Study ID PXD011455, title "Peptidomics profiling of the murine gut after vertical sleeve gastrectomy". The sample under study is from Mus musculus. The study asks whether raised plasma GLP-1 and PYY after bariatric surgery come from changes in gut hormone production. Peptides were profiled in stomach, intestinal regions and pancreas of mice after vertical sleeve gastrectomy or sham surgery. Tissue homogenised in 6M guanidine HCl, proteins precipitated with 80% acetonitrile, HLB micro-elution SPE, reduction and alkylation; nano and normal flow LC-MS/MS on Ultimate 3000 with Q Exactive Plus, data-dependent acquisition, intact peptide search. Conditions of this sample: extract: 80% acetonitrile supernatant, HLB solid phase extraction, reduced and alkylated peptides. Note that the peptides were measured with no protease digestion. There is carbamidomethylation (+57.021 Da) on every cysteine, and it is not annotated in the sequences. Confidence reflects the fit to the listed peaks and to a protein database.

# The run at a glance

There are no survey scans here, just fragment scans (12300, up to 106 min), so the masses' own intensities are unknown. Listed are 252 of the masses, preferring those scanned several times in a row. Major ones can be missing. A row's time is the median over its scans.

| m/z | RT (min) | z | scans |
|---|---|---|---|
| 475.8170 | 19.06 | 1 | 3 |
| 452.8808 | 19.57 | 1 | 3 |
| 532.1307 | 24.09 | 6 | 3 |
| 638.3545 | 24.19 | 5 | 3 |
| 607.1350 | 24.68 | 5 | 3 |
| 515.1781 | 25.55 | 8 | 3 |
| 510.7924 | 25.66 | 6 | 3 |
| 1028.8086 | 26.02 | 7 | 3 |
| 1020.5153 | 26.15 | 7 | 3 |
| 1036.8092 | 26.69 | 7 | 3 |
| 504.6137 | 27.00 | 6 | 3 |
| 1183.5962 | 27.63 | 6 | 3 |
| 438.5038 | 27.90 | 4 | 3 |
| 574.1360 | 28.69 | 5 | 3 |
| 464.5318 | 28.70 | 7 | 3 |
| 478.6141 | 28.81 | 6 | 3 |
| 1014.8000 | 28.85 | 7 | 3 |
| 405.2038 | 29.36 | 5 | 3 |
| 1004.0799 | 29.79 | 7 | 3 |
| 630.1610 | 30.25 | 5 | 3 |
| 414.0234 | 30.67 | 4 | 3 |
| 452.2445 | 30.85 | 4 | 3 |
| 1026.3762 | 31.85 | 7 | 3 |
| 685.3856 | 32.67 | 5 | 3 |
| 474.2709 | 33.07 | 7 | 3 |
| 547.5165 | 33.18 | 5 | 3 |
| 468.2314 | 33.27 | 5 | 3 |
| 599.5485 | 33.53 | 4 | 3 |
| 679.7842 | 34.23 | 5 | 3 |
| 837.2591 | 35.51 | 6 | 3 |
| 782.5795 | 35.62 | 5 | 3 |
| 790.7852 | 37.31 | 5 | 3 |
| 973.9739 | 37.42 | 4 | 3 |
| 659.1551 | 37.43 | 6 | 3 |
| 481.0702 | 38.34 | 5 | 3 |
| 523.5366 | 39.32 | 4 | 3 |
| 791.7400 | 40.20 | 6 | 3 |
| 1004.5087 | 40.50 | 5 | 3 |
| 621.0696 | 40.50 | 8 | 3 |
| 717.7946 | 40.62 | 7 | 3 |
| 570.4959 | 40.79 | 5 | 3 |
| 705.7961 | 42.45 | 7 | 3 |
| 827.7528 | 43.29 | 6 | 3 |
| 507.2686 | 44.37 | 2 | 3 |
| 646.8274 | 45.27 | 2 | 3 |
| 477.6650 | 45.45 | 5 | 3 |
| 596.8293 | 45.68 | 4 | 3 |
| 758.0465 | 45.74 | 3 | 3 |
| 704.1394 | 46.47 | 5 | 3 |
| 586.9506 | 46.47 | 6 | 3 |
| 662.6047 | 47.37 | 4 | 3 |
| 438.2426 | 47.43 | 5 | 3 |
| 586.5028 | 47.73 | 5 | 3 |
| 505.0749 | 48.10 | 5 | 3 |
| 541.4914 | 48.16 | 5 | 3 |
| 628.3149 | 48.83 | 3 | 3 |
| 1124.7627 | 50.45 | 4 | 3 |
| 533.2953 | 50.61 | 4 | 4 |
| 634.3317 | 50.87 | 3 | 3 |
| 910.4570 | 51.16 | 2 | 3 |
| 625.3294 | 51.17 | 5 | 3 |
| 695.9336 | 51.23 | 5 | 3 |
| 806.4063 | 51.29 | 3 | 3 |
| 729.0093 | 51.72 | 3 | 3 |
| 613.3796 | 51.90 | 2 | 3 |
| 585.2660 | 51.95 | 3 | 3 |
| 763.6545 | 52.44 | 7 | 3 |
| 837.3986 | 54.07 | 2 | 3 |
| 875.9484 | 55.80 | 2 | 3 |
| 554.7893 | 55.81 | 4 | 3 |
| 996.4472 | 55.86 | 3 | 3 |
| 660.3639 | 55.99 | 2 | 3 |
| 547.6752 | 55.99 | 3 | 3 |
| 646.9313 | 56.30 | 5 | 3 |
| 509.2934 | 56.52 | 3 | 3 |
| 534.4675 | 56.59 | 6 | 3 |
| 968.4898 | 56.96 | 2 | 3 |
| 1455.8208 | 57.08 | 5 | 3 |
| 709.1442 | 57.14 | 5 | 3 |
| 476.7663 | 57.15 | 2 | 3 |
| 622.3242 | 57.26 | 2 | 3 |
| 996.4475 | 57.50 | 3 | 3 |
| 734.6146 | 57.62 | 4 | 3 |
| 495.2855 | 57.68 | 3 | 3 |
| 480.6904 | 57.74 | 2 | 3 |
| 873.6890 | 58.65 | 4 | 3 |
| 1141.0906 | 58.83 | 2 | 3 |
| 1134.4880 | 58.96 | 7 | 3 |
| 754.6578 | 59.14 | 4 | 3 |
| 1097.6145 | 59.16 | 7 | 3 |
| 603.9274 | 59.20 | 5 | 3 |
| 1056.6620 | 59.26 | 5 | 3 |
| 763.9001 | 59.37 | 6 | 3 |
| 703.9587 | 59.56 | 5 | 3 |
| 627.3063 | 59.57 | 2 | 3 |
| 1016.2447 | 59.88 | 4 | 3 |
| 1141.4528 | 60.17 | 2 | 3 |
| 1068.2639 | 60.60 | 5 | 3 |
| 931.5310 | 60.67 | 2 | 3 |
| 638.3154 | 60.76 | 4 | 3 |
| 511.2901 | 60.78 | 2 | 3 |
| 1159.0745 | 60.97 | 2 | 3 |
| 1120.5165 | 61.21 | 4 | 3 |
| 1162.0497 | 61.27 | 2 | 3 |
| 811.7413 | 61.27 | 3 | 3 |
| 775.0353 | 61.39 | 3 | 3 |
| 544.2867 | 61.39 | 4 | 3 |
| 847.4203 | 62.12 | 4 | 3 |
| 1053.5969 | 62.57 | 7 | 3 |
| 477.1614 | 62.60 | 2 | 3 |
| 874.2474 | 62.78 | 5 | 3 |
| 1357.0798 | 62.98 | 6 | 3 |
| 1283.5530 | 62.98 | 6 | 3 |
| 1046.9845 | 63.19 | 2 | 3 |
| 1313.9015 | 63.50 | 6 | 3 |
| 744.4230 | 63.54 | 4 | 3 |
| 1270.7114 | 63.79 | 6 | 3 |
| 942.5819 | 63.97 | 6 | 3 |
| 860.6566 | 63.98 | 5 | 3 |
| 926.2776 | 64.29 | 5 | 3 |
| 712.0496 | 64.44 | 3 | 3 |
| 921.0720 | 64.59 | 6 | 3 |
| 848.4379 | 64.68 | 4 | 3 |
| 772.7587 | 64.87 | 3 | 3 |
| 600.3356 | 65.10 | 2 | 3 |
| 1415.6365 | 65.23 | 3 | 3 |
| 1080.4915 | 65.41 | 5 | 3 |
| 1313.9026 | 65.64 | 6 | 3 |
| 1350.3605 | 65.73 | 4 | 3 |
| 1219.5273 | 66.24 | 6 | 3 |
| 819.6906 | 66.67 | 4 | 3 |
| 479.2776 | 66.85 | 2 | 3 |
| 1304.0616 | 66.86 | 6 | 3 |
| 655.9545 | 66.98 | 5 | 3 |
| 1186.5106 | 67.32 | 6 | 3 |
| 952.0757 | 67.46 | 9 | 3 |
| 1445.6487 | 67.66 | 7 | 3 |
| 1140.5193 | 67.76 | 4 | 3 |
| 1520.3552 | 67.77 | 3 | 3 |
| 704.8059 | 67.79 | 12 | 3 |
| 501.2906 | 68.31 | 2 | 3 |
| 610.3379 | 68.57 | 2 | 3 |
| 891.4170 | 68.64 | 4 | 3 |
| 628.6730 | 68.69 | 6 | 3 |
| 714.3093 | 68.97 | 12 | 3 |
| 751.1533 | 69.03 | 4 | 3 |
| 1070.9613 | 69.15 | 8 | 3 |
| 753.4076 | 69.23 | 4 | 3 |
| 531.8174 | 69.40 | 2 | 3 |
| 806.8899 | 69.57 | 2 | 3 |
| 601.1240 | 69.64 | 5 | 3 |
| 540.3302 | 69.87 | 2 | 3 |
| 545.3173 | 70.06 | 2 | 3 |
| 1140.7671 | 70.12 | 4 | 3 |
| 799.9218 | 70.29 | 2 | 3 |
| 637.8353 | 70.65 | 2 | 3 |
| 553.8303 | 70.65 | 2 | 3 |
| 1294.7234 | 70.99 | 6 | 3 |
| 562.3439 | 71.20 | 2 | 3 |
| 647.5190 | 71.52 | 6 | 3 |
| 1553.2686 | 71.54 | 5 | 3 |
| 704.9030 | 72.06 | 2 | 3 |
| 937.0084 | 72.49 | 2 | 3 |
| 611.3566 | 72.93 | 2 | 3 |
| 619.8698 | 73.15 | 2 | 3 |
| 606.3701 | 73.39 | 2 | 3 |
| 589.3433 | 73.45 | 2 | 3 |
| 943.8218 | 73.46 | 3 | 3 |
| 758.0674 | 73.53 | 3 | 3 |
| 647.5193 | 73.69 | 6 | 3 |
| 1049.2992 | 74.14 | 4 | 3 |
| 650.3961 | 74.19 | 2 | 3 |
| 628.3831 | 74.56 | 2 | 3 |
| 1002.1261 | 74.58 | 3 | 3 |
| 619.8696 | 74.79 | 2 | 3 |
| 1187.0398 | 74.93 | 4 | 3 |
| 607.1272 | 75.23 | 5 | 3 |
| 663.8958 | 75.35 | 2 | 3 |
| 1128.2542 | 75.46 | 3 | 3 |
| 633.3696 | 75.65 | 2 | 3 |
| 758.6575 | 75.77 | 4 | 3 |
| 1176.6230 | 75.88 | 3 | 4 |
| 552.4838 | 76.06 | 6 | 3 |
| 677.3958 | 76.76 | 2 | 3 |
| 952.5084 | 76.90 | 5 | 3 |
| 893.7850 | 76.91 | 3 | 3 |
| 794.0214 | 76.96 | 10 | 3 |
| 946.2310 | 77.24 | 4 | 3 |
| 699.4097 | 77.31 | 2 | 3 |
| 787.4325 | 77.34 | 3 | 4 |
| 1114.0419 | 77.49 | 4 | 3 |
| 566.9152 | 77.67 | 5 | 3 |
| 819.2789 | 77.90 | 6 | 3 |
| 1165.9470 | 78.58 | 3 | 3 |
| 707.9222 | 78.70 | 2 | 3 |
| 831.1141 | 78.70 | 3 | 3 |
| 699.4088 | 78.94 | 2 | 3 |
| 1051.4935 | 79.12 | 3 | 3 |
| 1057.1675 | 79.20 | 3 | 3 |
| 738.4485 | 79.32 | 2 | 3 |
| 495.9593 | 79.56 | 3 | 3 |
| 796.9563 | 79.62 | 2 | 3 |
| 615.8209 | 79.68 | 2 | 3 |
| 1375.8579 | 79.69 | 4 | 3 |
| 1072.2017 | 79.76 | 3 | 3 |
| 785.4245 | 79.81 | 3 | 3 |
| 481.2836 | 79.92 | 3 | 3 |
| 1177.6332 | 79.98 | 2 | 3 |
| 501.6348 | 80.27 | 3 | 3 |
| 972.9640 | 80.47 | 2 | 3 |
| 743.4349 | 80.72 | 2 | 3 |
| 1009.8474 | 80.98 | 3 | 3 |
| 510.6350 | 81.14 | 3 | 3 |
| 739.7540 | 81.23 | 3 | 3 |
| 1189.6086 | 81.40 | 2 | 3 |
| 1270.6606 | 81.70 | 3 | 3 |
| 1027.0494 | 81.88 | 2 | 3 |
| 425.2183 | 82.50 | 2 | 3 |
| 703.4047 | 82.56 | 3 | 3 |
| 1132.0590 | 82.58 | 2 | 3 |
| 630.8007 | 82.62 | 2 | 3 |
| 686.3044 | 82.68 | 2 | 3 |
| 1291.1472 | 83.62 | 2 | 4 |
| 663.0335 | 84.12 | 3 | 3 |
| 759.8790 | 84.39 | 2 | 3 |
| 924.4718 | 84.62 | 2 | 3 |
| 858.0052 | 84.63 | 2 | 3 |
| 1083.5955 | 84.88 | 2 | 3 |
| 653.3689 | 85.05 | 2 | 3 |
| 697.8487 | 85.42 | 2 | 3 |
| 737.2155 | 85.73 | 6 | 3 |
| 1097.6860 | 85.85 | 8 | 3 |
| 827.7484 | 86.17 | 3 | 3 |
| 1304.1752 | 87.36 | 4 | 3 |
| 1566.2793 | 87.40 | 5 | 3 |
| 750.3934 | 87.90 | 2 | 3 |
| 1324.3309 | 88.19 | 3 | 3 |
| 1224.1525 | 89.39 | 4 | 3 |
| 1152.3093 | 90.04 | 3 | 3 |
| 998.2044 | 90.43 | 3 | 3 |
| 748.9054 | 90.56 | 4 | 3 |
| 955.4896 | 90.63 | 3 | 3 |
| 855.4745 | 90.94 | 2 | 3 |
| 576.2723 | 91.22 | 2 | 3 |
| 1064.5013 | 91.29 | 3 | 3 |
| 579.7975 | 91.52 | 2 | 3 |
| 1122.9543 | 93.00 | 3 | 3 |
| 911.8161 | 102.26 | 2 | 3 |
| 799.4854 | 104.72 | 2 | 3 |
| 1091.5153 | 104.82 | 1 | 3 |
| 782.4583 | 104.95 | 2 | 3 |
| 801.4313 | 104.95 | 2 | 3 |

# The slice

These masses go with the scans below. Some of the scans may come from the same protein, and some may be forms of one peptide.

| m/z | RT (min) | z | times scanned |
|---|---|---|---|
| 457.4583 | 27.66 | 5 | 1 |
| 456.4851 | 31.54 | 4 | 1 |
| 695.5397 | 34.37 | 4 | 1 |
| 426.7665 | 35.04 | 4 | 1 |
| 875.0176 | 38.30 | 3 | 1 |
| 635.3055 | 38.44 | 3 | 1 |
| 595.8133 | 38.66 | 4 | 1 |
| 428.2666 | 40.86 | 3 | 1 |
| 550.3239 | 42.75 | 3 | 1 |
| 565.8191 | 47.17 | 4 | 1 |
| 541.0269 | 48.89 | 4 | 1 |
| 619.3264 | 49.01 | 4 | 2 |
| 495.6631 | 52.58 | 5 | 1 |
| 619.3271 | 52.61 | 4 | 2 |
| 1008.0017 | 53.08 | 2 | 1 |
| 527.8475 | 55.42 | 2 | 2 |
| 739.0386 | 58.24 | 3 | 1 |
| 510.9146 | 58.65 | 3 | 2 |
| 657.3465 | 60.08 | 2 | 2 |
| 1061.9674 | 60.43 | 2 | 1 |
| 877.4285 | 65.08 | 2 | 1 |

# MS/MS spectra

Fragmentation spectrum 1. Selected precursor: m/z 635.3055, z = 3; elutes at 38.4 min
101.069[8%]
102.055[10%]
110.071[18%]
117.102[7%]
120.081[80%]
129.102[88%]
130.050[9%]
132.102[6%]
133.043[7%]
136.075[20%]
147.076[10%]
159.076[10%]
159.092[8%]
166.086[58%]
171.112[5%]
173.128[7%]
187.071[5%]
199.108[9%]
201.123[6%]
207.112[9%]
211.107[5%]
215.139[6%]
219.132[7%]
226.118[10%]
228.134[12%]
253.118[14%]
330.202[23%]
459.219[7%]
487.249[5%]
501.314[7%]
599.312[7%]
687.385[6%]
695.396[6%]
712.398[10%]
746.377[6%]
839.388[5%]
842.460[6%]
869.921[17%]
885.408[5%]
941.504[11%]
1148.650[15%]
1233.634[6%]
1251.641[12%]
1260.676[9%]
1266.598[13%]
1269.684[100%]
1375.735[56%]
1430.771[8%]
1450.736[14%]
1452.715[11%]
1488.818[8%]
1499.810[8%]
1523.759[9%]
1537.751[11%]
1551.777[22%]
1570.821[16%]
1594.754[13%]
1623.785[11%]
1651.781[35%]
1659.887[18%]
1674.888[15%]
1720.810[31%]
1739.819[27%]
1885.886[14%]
Proposed peptides:
* VQDKQLCFSRTSSGGSF | near certain
Protein: Calcium-activated chloride channel regulator 1 (Clca1, Q9D7Z6)
Assigned peaks:
- 166.086: y1
- 253.118: y2
- 885.408: y9
- 228.134: b2
- 599.312: b5
- 712.398: b6
- 1537.751: b13
- 1594.754: b14
- 1651.781: b15
- 869.921: b16^2+
- 211.107: b2-NH3
- 1720.810: b16-H2O
- 1623.785: a15
- 120.081: imm F
- 133.043: imm C(cam)

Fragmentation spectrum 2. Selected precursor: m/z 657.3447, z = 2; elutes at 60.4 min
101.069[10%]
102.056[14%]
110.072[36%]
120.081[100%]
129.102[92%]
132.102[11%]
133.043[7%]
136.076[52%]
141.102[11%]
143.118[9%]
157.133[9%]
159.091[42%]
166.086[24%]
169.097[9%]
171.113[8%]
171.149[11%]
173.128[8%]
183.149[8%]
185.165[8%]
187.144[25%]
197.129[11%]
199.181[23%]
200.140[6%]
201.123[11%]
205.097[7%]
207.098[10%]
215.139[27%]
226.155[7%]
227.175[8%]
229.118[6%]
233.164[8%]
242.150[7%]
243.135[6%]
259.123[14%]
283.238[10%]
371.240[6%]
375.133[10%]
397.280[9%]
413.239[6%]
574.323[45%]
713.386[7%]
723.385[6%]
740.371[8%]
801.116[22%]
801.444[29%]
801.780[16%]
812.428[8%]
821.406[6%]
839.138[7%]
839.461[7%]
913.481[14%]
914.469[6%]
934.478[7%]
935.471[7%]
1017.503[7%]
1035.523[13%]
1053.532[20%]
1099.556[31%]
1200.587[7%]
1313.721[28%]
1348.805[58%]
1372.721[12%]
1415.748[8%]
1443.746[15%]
Proposed peptides:
* ITWTTHPPTIF | very likely
Protein: Calcium-activated chloride channel regulator 1 (Clca1, Q9D7Z6)
Assigned peaks:
- 166.086: y1
- 574.323: y5
- 812.428: y7
- 913.481: y8
- 1099.556: y9
- 215.139: b2
- 740.371: b6
- 934.478: b8
- 1035.523: b9
- 197.129: b2-H2O
- 187.144: a2
- 110.072: imm H
- 120.081: imm F
- 159.091: imm W

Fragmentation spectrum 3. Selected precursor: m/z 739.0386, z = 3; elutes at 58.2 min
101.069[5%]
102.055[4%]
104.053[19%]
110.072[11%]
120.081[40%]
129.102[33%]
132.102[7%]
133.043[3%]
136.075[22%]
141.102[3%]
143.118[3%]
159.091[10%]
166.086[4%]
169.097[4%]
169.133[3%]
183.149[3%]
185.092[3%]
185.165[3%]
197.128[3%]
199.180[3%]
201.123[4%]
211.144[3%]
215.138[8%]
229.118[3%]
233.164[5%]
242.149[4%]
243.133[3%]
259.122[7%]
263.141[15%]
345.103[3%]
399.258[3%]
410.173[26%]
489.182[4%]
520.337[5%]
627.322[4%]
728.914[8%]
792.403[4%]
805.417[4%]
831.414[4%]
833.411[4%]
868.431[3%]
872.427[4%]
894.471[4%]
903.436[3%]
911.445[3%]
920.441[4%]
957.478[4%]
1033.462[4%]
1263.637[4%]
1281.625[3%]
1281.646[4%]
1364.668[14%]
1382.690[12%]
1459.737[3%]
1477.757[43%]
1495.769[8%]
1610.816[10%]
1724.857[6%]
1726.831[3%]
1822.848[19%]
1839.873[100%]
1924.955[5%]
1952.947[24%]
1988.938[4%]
Proposed peptides:
* IIRHPNYNSWTLDNDIML | near certain
Protein: Anionic trypsin-2 (Prss2, P07146)
Assigned peaks:
- 132.102: y1
- 263.141: y2
- 833.411: y7
- 1988.938: y16
- 520.337: b4
- 1281.646: b10
- 1382.690: b11
- 1495.769: b12
- 1610.816: b13
- 1724.857: b14
- 1839.873: b15
- 920.441: b15^2+
- 1952.947: b16
- 1263.637: b10-H2O
- 1364.668: b11-H2O
- 1477.757: b12-H2O
- 1822.848: b15-NH3
- 911.445: b15-H2O^2+
- 199.180: a2
- 1924.955: a16
- 197.128: internal TL-H2O
- 201.123: internal LD-CO
- 215.138: internal TL
- 229.118: internal LD
- 345.103: internal DND
- 104.053: imm M
- 110.072: imm H
- 136.075: imm Y
- 159.091: imm W

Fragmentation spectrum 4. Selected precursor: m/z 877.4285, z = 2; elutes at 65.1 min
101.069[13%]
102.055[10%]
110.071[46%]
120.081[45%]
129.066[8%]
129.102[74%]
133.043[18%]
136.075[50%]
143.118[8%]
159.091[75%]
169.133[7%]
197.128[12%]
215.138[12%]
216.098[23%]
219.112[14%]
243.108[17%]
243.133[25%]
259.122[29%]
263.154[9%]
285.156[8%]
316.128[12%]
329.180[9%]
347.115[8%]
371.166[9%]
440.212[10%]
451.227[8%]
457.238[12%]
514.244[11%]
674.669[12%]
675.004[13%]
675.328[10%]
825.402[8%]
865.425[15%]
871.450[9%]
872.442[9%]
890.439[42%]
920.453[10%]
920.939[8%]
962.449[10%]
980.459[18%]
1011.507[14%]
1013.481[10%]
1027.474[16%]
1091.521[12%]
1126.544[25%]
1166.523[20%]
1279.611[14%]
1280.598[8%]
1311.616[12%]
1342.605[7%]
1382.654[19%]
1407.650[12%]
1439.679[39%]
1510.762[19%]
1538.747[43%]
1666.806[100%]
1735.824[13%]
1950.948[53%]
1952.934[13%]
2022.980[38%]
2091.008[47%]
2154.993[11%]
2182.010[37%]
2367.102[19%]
Proposed peptides:
* TKVCNYVDWIQNTI | very likely
Protein: Anionic trypsin-2 (Prss2, P07146) (or a close relative)
Assigned peaks:
- 865.425: b7
- 980.459: b8
- 1166.523: b9
- 1279.611: b10
- 1407.650: b11
- 215.138: y2-H2O
- 329.180: y3-H2O
- 457.238: y4-H2O
- 962.449: b8-H2O
- 101.069: imm Q
- 133.043: imm C(cam)
- 136.075: imm Y
- 159.091: imm W

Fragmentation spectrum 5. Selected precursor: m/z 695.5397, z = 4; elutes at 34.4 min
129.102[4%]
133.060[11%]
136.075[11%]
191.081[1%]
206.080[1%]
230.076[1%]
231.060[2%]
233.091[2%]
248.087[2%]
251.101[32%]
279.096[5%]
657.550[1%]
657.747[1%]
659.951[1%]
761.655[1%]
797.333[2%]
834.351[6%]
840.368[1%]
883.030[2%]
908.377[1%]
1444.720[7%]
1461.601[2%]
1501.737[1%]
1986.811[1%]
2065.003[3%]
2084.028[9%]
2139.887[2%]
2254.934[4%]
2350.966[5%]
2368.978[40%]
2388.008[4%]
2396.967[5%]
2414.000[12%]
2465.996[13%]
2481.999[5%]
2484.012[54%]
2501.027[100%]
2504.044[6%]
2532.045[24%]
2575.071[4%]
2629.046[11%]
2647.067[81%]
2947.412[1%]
Proposed peptides:
* RDYSGSQGGYDRYSGGNYRDNYDN | very likely
Protein: RNA-binding protein 3 (Rbm3, O89086)
Assigned peaks:
- 133.060: y1
- 248.087: y2
- 797.333: y13^2+
- 908.377: b9
- 2139.887: b19
- 2254.934: b20
- 2368.978: b21
- 2532.045: b22
- 2647.067: b23
- 883.030: b23^3+
- 230.076: y2-H2O
- 231.060: y2-NH3
- 2350.966: b21-H2O
- 2629.046: b23-H2O
- 2504.044: a22
- 233.091: internal YS-H2O
- 251.101: internal YS
- 279.096: internal DY
- 136.075: imm Y

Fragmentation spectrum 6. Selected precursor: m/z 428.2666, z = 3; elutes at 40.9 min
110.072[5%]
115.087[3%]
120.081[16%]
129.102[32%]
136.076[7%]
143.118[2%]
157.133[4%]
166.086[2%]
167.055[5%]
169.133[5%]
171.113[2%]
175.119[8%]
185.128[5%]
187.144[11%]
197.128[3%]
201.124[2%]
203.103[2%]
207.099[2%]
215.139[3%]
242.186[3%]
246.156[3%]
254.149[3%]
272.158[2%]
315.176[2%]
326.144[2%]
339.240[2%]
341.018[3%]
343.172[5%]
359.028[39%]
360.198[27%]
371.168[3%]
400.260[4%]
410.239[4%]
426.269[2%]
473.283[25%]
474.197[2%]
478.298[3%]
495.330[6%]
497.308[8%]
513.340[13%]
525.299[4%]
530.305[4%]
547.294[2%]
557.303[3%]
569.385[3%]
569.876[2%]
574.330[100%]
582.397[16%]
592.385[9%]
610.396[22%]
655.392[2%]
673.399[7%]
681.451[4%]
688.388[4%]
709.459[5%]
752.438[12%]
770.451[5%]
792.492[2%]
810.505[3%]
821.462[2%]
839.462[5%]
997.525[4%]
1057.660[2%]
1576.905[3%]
Proposed peptides:
* IKLASPVTLNAR | near certain
Protein: Anionic trypsin-2 (Prss2, P07146) (or a close relative)
Assigned peaks:
- 175.119: y1
- 246.156: y2
- 360.198: y3
- 473.283: y4
- 574.330: y5
- 673.399: y6
- 770.451: y7
- 242.186: b2
- 513.340: b5
- 610.396: b6
- 709.459: b7
- 810.505: b8
- 343.172: y3-NH3
- 557.303: y5-NH3
- 655.392: y6-H2O
- 752.438: y7-H2O
- 169.133: b3-H2O^2+
- 495.330: b5-H2O
- 592.385: b6-H2O
- 792.492: b8-H2O
- 582.397: a6
- 157.133: internal LA-CO
- 185.128: internal LA
- 187.144: internal TL-CO
- 197.128: internal PV
- 201.124: internal VT
- 215.139: internal TL
- 254.149: internal LAS-H2O
- 272.158: internal LAS
- 525.299: internal PVTLN

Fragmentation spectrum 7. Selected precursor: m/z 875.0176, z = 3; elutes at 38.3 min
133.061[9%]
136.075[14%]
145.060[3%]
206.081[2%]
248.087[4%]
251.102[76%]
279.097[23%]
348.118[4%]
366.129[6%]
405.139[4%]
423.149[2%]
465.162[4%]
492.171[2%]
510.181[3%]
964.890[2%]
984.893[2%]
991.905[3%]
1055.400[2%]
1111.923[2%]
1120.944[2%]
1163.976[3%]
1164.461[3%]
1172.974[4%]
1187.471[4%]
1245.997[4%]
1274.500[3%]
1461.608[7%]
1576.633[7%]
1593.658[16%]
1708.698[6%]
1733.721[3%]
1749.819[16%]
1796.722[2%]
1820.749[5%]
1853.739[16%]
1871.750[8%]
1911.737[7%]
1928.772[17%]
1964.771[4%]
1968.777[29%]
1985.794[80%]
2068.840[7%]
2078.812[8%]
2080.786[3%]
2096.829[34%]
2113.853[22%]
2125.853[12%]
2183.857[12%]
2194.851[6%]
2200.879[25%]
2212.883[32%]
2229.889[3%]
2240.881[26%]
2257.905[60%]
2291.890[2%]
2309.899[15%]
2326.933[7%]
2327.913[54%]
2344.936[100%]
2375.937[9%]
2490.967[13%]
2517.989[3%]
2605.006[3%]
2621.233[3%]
Against scan 5, this peptide measures about 156.10 Da lighter. Recurring here: scan 5's y1 and y2. Moved by the same mass: that scan's b21 to 2212.883 (b20 here), b22 to 2375.937 (b21 here), b23 to 2490.967 (b22 here).
Proposed peptides:
* DYSGSQGGYDRYSGGNYRDNYDN | near certain
Protein: RNA-binding protein 3 (Rbm3, O89086)
Assigned peaks:
- 133.061: y1
- 248.087: y2
- 1187.471: y10
- 1274.500: y11
- 1593.658: y13
- 1708.698: y14
- 1871.750: y15
- 1928.772: y16
- 964.890: y16^2+
- 1985.794: y17
- 2113.853: y18
- 2200.879: y19
- 2257.905: y20
- 2344.936: y21
- 1172.974: y21^2+
- 279.097: b2
- 366.129: b3
- 423.149: b4
- 510.181: b5
- 2212.883: b20
- 2375.937: b21
- 2490.967: b22
- 1245.997: b22^2+
- 1576.633: y13-NH3
- 1853.739: y15-H2O
- 1911.737: y16-NH3
- 1968.777: y17-NH3
- 984.893: y17-NH3^2+
- 2096.829: y18-NH3
- 2183.857: y19-NH3
- 2240.881: y20-NH3
- 1120.944: y20-NH3^2+
- 2326.933: y21-H2O
- 2327.913: y21-NH3
- 1163.976: y21-H2O^2+
- 1164.461: y21-NH3^2+
- 348.118: b3-H2O
- 405.139: b4-H2O
- 492.171: b5-H2O
- 251.102: a2
- 145.060: internal SG
- 136.075: imm Y

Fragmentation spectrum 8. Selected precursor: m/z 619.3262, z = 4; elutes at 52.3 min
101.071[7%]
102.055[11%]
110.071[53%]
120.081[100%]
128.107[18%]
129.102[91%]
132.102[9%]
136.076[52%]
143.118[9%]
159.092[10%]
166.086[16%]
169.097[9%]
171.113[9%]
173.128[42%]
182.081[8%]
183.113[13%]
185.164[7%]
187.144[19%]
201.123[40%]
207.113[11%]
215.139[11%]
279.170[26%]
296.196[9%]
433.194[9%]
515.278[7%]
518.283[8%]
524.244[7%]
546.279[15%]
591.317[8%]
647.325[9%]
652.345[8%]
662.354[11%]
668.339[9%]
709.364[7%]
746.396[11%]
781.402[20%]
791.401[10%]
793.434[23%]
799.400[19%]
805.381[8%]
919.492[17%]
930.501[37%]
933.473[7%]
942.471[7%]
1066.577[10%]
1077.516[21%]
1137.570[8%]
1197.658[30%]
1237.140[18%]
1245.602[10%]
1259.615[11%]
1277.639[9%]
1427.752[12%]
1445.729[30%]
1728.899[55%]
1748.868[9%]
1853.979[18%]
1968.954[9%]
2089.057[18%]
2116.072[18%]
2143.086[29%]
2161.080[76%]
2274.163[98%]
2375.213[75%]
Proposed peptides:
* VTLASHHPADFTPAVHASLDKFL | toss-up
* VTLASHHPADFTPAVHASLDKFI | toss-up
These differ only by I and L, which have the same mass.
Protein: Hemoglobin subunit alpha (Hba, P01942) (or a close relative)
Assigned peaks (best match):
- 132.102: y1
- 279.170: y2
- 793.434: y7
- 930.501: y8
- 1197.658: y11
- 1728.899: y16
- 933.473: y17^2+
- 668.339: y18^3+
- 2161.080: y20
- 2274.163: y21
- 1137.570: y21^2+
- 2375.213: y22
- 201.123: b2
- 746.396: b7
- 1277.639: b12
- 1445.729: b14
- 1427.752: y13-H2O
- 2143.086: y20-H2O
- 183.113: b2-H2O
- 296.196: b3-H2O
- 591.317: b6-H2O
- 1259.615: b12-H2O
- 173.128: a2
- 143.118: internal AV-CO
- 169.097: internal PA
- 171.113: internal AV
- 187.144: internal TL-CO
- 215.139: internal TL
- 433.194: internal ASHH
- 110.071: imm H
- 120.081: imm F

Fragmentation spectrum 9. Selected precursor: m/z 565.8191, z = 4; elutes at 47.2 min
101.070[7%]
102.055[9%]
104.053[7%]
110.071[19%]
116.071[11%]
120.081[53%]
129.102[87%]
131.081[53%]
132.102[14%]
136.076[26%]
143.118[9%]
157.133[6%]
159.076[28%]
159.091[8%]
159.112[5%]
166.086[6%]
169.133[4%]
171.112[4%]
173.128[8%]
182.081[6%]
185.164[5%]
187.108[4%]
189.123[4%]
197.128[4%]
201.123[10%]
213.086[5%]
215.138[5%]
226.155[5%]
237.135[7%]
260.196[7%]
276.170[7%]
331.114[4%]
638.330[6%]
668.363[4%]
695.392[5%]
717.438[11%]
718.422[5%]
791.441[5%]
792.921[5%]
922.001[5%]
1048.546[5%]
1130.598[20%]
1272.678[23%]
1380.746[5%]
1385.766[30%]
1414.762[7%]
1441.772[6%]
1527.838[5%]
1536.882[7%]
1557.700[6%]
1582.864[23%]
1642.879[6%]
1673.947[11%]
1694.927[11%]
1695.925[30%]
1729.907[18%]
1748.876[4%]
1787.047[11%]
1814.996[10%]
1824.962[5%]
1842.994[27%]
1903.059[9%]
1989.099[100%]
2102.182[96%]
Proposed peptides:
* SALSDLHAHKLRVDPVNFKL | very likely
Protein: Hemoglobin subunit alpha (Hba, P01942) (or a close relative)
Assigned peaks:
- 132.102: y1
- 260.196: y2
- 1536.882: y13
- 1673.947: y14
- 1787.047: y15
- 1989.099: y17
- 2102.182: y18
- 159.076: b2
- 131.081: a2
- 169.133: internal PV-CO
- 173.128: internal LS-CO
- 197.128: internal PV
- 201.123: internal LS
- 213.086: internal DP
- 276.170: internal FK
- 110.071: imm H
- 120.081: imm F

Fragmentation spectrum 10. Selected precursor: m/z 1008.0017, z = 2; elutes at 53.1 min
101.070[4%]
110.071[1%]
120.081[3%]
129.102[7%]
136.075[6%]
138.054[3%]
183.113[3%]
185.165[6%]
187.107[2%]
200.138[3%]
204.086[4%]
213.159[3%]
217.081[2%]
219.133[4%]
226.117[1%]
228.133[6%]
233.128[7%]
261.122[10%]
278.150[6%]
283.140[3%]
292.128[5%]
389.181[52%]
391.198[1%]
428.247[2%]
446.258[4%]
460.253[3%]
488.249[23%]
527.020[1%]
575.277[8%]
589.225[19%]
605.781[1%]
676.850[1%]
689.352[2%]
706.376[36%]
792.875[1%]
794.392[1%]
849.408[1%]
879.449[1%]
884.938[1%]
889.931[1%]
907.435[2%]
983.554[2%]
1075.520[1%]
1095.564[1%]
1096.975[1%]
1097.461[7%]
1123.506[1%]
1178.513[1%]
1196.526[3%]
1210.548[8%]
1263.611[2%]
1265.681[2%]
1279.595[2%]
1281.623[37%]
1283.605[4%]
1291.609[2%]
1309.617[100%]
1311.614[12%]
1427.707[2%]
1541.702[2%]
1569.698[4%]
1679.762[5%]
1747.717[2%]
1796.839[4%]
Proposed peptides:
* IVGGYTCRESSVPYQVSL | very likely
Protein: Anionic trypsin-2 (Prss2, P07146)
Assigned peaks:
- 219.133: y2
- 446.258: y4
- 706.376: y6
- 213.159: b2
- 907.435: b8
- 1123.506: b10
- 1210.548: b11
- 605.781: b11^2+
- 1309.617: b12
- 849.408: b15^2+
- 1796.839: b16
- 428.247: y4-H2O
- 689.352: y6-NH3
- 1291.609: b12-H2O
- 1679.762: b15-H2O
- 889.931: b16-H2O^2+
- 185.165: a2
- 879.449: a8
- 1281.623: a12
- 187.107: internal SV
- 200.138: internal QV-CO
- 217.081: internal ES
- 228.133: internal QV
- 233.128: internal PY-CO
- 261.122: internal PY
- 292.128: internal YQ
- 389.181: internal PYQ
- 391.198: internal YQV
- 488.249: internal VPYQ
- 575.277: internal PYQVS
- 101.070: imm Q
- 136.075: imm Y

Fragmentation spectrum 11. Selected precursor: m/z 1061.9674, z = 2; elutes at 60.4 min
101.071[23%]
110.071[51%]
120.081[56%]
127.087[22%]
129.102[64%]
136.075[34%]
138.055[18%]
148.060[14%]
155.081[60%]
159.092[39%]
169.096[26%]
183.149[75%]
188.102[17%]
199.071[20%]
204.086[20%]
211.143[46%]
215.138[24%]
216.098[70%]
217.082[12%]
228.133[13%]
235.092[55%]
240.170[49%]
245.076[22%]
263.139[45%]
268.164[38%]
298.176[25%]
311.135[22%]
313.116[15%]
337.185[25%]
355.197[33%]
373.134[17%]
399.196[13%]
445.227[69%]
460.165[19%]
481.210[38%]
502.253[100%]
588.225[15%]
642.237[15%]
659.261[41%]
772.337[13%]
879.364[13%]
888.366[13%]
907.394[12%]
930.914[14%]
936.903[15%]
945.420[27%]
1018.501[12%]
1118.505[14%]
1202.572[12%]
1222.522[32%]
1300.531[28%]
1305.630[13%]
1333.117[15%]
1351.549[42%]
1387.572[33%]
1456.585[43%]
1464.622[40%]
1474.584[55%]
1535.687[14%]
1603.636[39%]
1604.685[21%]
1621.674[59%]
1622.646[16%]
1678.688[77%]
Proposed peptides:
* NTDEQALEDHFSSFGPISE | near certain
Protein: RNA-binding protein 3 (Rbm3, O89086)
Assigned peaks:
- 148.060: y1
- 235.092: y2
- 445.227: y4
- 502.253: y5
- 1222.522: y11
- 1351.549: y12
- 1535.687: y14
- 216.098: b2
- 460.165: b4
- 588.225: b5
- 659.261: b6
- 772.337: b7
- 1300.531: b11
- 1387.572: b12
- 1474.584: b13
- 1621.674: b14
- 1678.688: b15
- 888.366: b16^2+
- 217.082: y2-H2O
- 945.420: y17-H2O^2+
- 199.071: b2-NH3
- 313.116: b3-H2O
- 642.237: b6-NH3
- 1456.585: b13-H2O
- 1603.636: b14-H2O
- 879.364: b16-H2O^2+
- 188.102: a2
- 127.087: internal GP-CO
- 155.081: internal GP
- 183.149: internal PI-CO
- 211.143: internal PI
- 245.076: internal DE
- 268.164: internal GPI
- 298.176: internal PIS
- 355.197: internal GPIS
- 373.134: internal DEQ
- 101.071: imm Q
- 110.071: imm H
- 120.081: imm F

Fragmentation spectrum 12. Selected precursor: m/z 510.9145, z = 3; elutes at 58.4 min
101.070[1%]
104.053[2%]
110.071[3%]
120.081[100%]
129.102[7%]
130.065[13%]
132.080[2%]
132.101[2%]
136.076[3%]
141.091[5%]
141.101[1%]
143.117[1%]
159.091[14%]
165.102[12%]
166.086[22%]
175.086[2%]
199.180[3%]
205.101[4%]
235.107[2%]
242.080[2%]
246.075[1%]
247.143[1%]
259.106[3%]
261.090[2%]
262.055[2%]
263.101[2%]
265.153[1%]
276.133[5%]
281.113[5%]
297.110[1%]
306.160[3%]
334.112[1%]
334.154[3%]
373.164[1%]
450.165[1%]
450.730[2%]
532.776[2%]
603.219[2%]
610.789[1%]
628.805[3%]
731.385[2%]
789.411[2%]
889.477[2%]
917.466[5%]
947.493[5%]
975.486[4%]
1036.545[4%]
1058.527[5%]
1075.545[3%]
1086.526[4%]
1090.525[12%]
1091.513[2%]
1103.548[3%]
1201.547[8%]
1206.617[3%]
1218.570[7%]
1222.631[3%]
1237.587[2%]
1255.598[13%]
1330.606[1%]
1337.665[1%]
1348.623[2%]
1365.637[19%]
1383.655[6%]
Proposed peptides:
* FQGNRKWFWDF | very likely
Protein: Hemopexin (Hpx, Q91X72)
Assigned peaks:
- 166.086: y1
- 281.113: y2
- 1255.598: y9
- 1383.655: y10
- 276.133: b2
- 731.385: b6
- 917.466: b7
- 532.776: b8^2+
- 1365.637: b10
- 263.101: y2-H2O
- 1237.587: y9-H2O
- 259.106: b2-NH3
- 450.730: b7-NH3^2+
- 1348.623: b10-NH3
- 889.477: a7
- 306.160: internal WF-CO
- 334.154: internal WF
- 101.070: imm Q
- 120.081: imm F
- 159.091: imm W

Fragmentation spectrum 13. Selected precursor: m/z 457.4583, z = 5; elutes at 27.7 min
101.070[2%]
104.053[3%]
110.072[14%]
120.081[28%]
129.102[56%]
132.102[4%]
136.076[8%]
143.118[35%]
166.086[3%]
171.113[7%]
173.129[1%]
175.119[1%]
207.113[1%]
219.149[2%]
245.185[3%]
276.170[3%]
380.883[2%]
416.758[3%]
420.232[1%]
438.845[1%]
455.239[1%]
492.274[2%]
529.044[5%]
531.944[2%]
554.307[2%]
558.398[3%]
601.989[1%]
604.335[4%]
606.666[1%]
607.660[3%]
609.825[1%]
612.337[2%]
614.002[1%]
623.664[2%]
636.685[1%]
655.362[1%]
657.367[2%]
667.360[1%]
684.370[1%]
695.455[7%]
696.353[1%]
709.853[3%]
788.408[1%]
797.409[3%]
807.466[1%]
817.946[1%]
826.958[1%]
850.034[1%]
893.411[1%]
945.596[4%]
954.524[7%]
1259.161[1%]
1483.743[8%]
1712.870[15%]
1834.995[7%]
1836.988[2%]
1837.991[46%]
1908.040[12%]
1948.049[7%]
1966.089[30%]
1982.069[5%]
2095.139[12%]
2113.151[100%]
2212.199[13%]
Proposed peptides:
* AVFKGQGTKEYEIHHGKKIL | near certain
Protein: DnaJ homolog subfamily C member 10 (Dnajc10, Q9DC23)
Assigned peaks:
- 132.102: y1
- 245.185: y2
- 558.398: y5
- 695.455: y6
- 416.758: y7^2+
- 945.596: y8
- 826.958: y14^2+
- 1837.991: y16
- 1966.089: y17
- 2113.151: y18
- 2212.199: y19
- 171.113: b2
- 817.946: y14-H2O^2+
- 2095.139: y18-H2O
- 143.118: a2
- 276.170: internal FK
- 101.070: imm Q
- 110.072: imm H
- 120.081: imm F
- 136.076: imm Y

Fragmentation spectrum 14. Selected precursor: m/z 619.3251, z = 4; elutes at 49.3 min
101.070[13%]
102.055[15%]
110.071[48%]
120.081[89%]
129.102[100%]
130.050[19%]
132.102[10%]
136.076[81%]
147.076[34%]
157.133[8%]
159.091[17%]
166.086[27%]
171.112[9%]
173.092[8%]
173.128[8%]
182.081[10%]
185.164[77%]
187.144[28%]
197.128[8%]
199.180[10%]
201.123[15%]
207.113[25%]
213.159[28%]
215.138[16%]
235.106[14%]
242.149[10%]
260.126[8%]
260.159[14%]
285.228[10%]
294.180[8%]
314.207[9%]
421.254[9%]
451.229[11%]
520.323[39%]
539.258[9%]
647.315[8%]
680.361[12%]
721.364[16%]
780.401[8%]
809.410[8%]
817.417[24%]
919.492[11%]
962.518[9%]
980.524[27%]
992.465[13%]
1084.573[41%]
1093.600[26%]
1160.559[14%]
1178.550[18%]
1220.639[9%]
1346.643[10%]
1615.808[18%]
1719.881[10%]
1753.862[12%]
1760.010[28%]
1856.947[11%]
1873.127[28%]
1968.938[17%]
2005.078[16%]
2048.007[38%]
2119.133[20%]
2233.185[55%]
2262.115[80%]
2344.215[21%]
Proposed peptides:
* LVTLASHHPADFTPAVHASLDKF | very likely
Protein: Hemoglobin subunit alpha (Hba, P01942) (or a close relative)
Assigned peaks:
- 166.086: y1
- 294.180: y2
- 680.361: y6
- 817.417: y7
- 1084.573: y10
- 1615.808: y15
- 2048.007: y19
- 2262.115: y21
- 213.159: b2
- 314.207: b3
- 185.164: a2
- 110.071: imm H
- 120.081: imm F

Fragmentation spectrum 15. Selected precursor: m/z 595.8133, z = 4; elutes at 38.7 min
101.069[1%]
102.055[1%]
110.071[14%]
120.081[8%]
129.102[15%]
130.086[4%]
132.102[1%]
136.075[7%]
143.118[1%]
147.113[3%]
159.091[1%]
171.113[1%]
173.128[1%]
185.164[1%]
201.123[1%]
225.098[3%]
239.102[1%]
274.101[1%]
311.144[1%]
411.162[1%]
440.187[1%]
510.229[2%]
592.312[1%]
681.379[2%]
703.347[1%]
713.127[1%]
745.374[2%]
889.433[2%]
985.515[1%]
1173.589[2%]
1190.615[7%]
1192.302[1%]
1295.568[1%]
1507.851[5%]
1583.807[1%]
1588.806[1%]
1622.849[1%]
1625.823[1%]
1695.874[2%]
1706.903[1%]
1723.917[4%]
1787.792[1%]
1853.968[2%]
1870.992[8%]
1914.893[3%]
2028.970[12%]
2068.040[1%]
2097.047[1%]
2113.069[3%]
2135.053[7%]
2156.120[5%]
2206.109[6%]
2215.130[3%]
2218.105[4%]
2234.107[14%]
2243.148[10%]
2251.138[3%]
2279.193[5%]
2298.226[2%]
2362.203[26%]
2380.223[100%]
Proposed peptides:
* HSDAVFTDNYTRLRKQMAVK | very likely
Protein: VIP peptides (Vip, P32648)
Assigned peaks:
- 147.113: y1
- 1507.851: y12
- 1723.917: y14
- 1870.992: y15
- 2156.120: y18
- 2243.148: y19
- 225.098: b2
- 411.162: b4
- 510.229: b5
- 2135.053: b18
- 2234.107: b19
- 745.374: b19^3+
- 129.102: y1-H2O
- 130.086: y1-NH3
- 1706.903: y14-NH3
- 1853.968: y15-NH3
- 2206.109: a19
- 1190.615: precursor^2+
- 2380.223: precursor
- 274.101: internal SDA
- 101.069: imm Q
- 110.071: imm H
- 120.081: imm F
- 136.075: imm Y

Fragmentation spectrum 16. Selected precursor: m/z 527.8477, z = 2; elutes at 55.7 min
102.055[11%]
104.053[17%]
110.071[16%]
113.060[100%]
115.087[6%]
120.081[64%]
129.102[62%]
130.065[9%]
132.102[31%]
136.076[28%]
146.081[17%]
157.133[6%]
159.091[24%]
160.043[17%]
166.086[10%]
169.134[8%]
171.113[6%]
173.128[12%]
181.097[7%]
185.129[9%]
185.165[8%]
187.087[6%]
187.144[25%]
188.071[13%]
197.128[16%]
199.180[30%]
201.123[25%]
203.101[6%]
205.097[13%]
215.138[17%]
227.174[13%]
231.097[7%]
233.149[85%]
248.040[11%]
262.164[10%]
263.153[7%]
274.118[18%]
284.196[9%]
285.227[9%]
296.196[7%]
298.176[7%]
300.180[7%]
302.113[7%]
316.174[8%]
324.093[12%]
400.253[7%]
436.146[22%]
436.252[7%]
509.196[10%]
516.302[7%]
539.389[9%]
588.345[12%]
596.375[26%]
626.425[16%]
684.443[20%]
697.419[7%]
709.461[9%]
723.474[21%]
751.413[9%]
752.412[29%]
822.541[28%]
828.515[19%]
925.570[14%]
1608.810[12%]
Proposed peptides:
* LIKLASPVTL | very likely
Protein: Anionic trypsin-2 (Prss2, P07146) (or a close relative)
Assigned peaks:
- 132.102: y1
- 233.149: y2
- 516.302: y5
- 828.515: y8
- 227.174: b2
- 539.389: b5
- 626.425: b6
- 723.474: b7
- 822.541: b8
- 215.138: y2-H2O
- 199.180: a2
- 298.176: internal PVT
- 400.253: internal KLAS

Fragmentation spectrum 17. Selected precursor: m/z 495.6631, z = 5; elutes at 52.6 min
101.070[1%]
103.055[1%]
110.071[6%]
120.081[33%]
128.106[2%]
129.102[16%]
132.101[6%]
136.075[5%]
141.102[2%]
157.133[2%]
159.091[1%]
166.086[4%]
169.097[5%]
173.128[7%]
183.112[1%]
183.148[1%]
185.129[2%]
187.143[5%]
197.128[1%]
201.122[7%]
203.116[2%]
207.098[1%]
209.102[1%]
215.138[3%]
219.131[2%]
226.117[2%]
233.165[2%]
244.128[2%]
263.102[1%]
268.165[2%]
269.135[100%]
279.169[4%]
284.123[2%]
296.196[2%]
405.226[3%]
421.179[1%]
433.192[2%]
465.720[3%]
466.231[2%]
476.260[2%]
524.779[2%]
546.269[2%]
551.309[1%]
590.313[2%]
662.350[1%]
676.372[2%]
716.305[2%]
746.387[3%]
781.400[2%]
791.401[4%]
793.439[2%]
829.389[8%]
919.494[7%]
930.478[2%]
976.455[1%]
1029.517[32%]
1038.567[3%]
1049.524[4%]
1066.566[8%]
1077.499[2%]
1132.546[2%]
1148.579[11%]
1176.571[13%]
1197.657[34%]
Proposed peptides:
* VTLASHHPADFTPAVHASLDKFL | toss-up
* VTLASHHPADFTPAVHASLDKFI | toss-up
These differ only by I and L, which have the same mass.
Protein: Hemoglobin subunit alpha (Hba, P01942) (or a close relative)
Assigned peaks (best match):
- 132.101: y1
- 279.169: y2
- 793.439: y7
- 1197.657: y11
- 201.122: b2
- 746.387: b7
- 1029.517: b10
- 1176.571: b11
- 183.112: b2-H2O
- 296.196: b3-H2O
- 173.128: a2
- 1148.579: a11
- 268.165: internal PAV
- 284.123: internal PAD
- 405.226: internal PAVH
- 421.179: internal HPAD
- 433.192: internal ASHH
- 476.260: internal PAVHA
- 110.071: imm H
- 120.081: imm F

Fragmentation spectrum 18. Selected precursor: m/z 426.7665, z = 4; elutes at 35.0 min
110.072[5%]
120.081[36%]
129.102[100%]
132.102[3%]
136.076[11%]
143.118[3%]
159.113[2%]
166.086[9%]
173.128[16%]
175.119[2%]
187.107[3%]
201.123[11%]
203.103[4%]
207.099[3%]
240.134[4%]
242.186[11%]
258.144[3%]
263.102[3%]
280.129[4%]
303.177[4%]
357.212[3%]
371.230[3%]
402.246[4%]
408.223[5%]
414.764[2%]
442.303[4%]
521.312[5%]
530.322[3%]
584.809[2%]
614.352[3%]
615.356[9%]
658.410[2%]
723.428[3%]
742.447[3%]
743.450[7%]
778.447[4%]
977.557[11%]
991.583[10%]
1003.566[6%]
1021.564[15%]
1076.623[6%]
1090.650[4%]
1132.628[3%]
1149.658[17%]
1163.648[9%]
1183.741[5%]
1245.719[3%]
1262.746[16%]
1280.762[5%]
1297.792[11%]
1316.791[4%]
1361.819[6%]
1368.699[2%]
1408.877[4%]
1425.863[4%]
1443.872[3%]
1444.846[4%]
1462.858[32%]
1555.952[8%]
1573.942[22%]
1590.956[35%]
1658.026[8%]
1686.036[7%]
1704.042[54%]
Proposed peptides: no confident match

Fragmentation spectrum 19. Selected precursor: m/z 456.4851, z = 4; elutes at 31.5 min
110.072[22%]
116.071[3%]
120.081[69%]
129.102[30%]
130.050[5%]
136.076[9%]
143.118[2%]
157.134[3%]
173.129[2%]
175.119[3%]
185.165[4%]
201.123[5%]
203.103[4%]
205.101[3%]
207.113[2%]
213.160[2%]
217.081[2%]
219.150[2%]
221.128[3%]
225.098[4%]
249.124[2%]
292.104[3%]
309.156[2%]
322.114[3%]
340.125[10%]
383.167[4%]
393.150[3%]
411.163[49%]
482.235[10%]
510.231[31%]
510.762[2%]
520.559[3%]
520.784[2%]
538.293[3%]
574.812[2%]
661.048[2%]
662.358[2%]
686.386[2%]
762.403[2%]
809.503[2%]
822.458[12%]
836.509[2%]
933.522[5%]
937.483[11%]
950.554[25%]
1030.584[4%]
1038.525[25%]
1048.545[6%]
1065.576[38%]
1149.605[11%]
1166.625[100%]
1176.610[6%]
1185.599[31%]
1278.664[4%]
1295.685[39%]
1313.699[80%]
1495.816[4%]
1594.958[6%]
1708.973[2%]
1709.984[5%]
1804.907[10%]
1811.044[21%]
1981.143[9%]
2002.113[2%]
Against scan 15, this peptide measures about 557.31 Da lighter. Recurring here: that scan's b2, b4 and b5. Shifted by that mass: scan 15's y12 to 950.554 (y7 here), y14 to 1166.625 (y9 here), y15 to 1313.699 (y10 here).
Proposed peptides:
* HSDAVFTDNYTRLRK | near certain
Protein: VIP peptides (Vip, P32648)
Assigned peaks:
- 836.509: y6
- 950.554: y7
- 1065.576: y8
- 1166.625: y9
- 1313.699: y10
- 225.098: b2
- 340.125: b3
- 411.163: b4
- 510.231: b5
- 129.102: y1-H2O
- 933.522: y7-NH3
- 1048.545: y8-NH3
- 1149.605: y9-NH3
- 574.812: y9-H2O^2+
- 1295.685: y10-H2O
- 322.114: b3-H2O
- 393.150: b4-H2O
- 383.167: a4
- 482.235: a5
- 217.081: internal TD
- 221.128: internal FT-CO
- 249.124: internal FT
- 110.072: imm H
- 120.081: imm F
- 136.076: imm Y

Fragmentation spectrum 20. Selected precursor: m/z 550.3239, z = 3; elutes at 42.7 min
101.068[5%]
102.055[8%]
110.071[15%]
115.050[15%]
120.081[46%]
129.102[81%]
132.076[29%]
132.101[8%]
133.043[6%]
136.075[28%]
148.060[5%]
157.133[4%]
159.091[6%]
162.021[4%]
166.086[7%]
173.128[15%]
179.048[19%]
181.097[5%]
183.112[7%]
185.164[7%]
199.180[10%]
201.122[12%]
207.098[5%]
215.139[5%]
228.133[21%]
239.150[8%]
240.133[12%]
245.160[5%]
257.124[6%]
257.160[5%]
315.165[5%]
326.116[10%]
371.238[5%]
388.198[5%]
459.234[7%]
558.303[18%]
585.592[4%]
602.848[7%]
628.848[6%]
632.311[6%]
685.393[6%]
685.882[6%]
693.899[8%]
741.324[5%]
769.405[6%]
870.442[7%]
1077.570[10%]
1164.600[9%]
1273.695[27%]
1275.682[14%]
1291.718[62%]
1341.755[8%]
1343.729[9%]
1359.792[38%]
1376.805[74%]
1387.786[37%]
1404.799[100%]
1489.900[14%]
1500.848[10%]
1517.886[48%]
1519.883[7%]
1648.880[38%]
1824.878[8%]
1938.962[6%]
Proposed peptides:
* KQMAVKKYLNSILN-[-0.9840] | near certain
Protein: VIP peptides (Vip, P32648)
Assigned peaks:
- 132.076: y1
- 245.160: y2
- 257.160: b2
- 388.198: b3
- 459.234: b4
- 558.303: b5
- 602.848: b10^2+
- 1291.718: b11
- 1404.799: b12
- 1517.886: b13
- 115.050: y1-NH3
- 228.133: y2-NH3
- 239.150: b2-H2O
- 240.133: b2-NH3
- 120.081: b2-H2O^2+
- 1273.695: b11-H2O
- 1387.786: b12-NH3
- 693.899: b12-H2O^2+
- 1500.848: b13-NH3
- 1376.805: a12
- 173.128: internal SI-CO
- 183.112: internal SI-H2O
- 201.122: internal SI
- 315.165: internal LNS
- 136.075: imm Y

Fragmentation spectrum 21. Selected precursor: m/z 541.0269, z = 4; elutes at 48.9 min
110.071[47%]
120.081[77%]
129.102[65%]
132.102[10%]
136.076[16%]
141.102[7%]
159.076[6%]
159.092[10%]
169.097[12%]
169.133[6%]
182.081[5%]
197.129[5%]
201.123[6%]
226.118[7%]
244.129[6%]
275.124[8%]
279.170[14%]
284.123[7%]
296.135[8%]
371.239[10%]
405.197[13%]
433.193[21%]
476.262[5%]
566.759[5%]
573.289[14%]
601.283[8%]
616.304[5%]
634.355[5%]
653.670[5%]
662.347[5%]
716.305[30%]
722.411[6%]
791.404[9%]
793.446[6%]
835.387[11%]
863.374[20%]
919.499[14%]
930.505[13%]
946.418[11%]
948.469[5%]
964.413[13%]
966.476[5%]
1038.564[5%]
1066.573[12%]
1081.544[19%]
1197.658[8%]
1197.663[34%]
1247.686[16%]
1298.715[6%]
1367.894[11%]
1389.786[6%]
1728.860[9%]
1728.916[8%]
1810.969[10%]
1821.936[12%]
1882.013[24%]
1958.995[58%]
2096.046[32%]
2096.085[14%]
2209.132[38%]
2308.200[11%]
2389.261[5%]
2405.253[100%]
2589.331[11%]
Proposed peptides:
* ASHHPADFTPAVHASLDKFL | toss-up
* ASHHPADFTPAVHASLDKFI | toss-up
These differ only by I and L, which have the same mass.
Protein: Hemoglobin subunit alpha (Hba, P01942) (or a close relative)
Assigned peaks (best match):
- 132.102: y1
- 279.170: y2
- 722.411: y6
- 793.446: y7
- 930.505: y8
- 1197.663: y11
- 1298.715: y12
- 1728.916: y16
- 159.076: b2
- 296.135: b3
- 433.193: b4
- 601.283: b6
- 716.305: b7
- 863.374: b8
- 964.413: b9
- 566.759: b11^2+
- 616.304: b12^2+
- 946.418: b9-H2O
- 405.197: a4
- 573.289: a6
- 835.387: a8
- 284.123: internal PAD
- 476.262: internal PAVHA
- 110.071: imm H
- 120.081: imm F

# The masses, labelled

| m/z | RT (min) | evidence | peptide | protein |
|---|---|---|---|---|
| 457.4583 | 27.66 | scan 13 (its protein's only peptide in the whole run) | AVFKGQGTKEYEIHHGKKIL | Dnajc10 (rests on one peptide) |
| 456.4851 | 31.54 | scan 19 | HSDAVFTDNYTRLRK | Vip |
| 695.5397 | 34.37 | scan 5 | RDYSGSQGGYDRYSGGNYRDNYDN | Rbm3 |
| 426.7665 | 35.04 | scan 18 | unknown | - |
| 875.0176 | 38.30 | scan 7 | DYSGSQGGYDRYSGGNYRDNYDN | Rbm3 |
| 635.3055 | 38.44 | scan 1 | VQDKQLCFSRTSSGGSF | Clca1 |
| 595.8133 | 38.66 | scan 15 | HSDAVFTDNYTRLRKQMAVK | Vip |
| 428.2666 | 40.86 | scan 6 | IKLASPVTLNAR | Prss2 (or a close relative) |
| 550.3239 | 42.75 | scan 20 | KQMAVKKYLNSILN-[-0.9840] | Vip |
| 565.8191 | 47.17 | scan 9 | SALSDLHAHKLRVDPVNFKL | Hba (or a close relative) |
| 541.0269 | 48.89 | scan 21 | ASHHPADFTPAVHASLDKFL (I or L uncertain) | Hba (or a close relative) |
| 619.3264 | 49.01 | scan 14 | LVTLASHHPADFTPAVHASLDKF | Hba (or a close relative) |
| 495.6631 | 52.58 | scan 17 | VTLASHHPADFTPAVHASLDKFL (I or L uncertain) | Hba (or a close relative) |
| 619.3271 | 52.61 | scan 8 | VTLASHHPADFTPAVHASLDKFL (I or L uncertain) | Hba (or a close relative) |
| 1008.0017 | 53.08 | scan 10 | IVGGYTCRESSVPYQVSL | Prss2 |
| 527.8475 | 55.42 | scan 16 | LIKLASPVTL | Prss2 (or a close relative) |
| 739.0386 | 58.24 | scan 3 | IIRHPNYNSWTLDNDIML | Prss2 |
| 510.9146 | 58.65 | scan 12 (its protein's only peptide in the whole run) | FQGNRKWFWDF | Hpx (rests on one peptide) |
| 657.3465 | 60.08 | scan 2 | ITWTTHPPTIF | Clca1 |
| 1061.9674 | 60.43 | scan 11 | NTDEQALEDHFSSFGPISE | Rbm3 |
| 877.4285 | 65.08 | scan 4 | TKVCNYVDWIQNTI | Prss2 (or a close relative) |

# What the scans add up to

- Scans 1 and 2: 2 peptides of Calcium-activated chloride channel regulator 1 (Clca1, Q9D7Z6). These scans cover residues 521-531 and 720-736 of its 913 residues.
- Scans 3, 4, 6, 10 and 16: 5 peptides of Anionic trypsin-2 (Prss2, P07146). These scans cover residues 24-41, 93-122 and 230-243 of its 246 residues. 3 of the peptides could also come from a close relative.
- Scans 5, 7 and 11: 3 peptides of RNA-binding protein 3 (Rbm3, O89086). These scans cover residues 16-34 and 130-153 of its 153 residues.
- Scans 8, 9, 14, 17 and 21: 4 peptides of Hemoglobin subunit alpha (Hba, P01942). These scans cover residues 82-101 and 107-130 of its 142 residues.
- Scans 15, 19 and 20: 3 peptides of VIP peptides (Vip, P32648). These scans cover residues 125-152 of its 170 residues.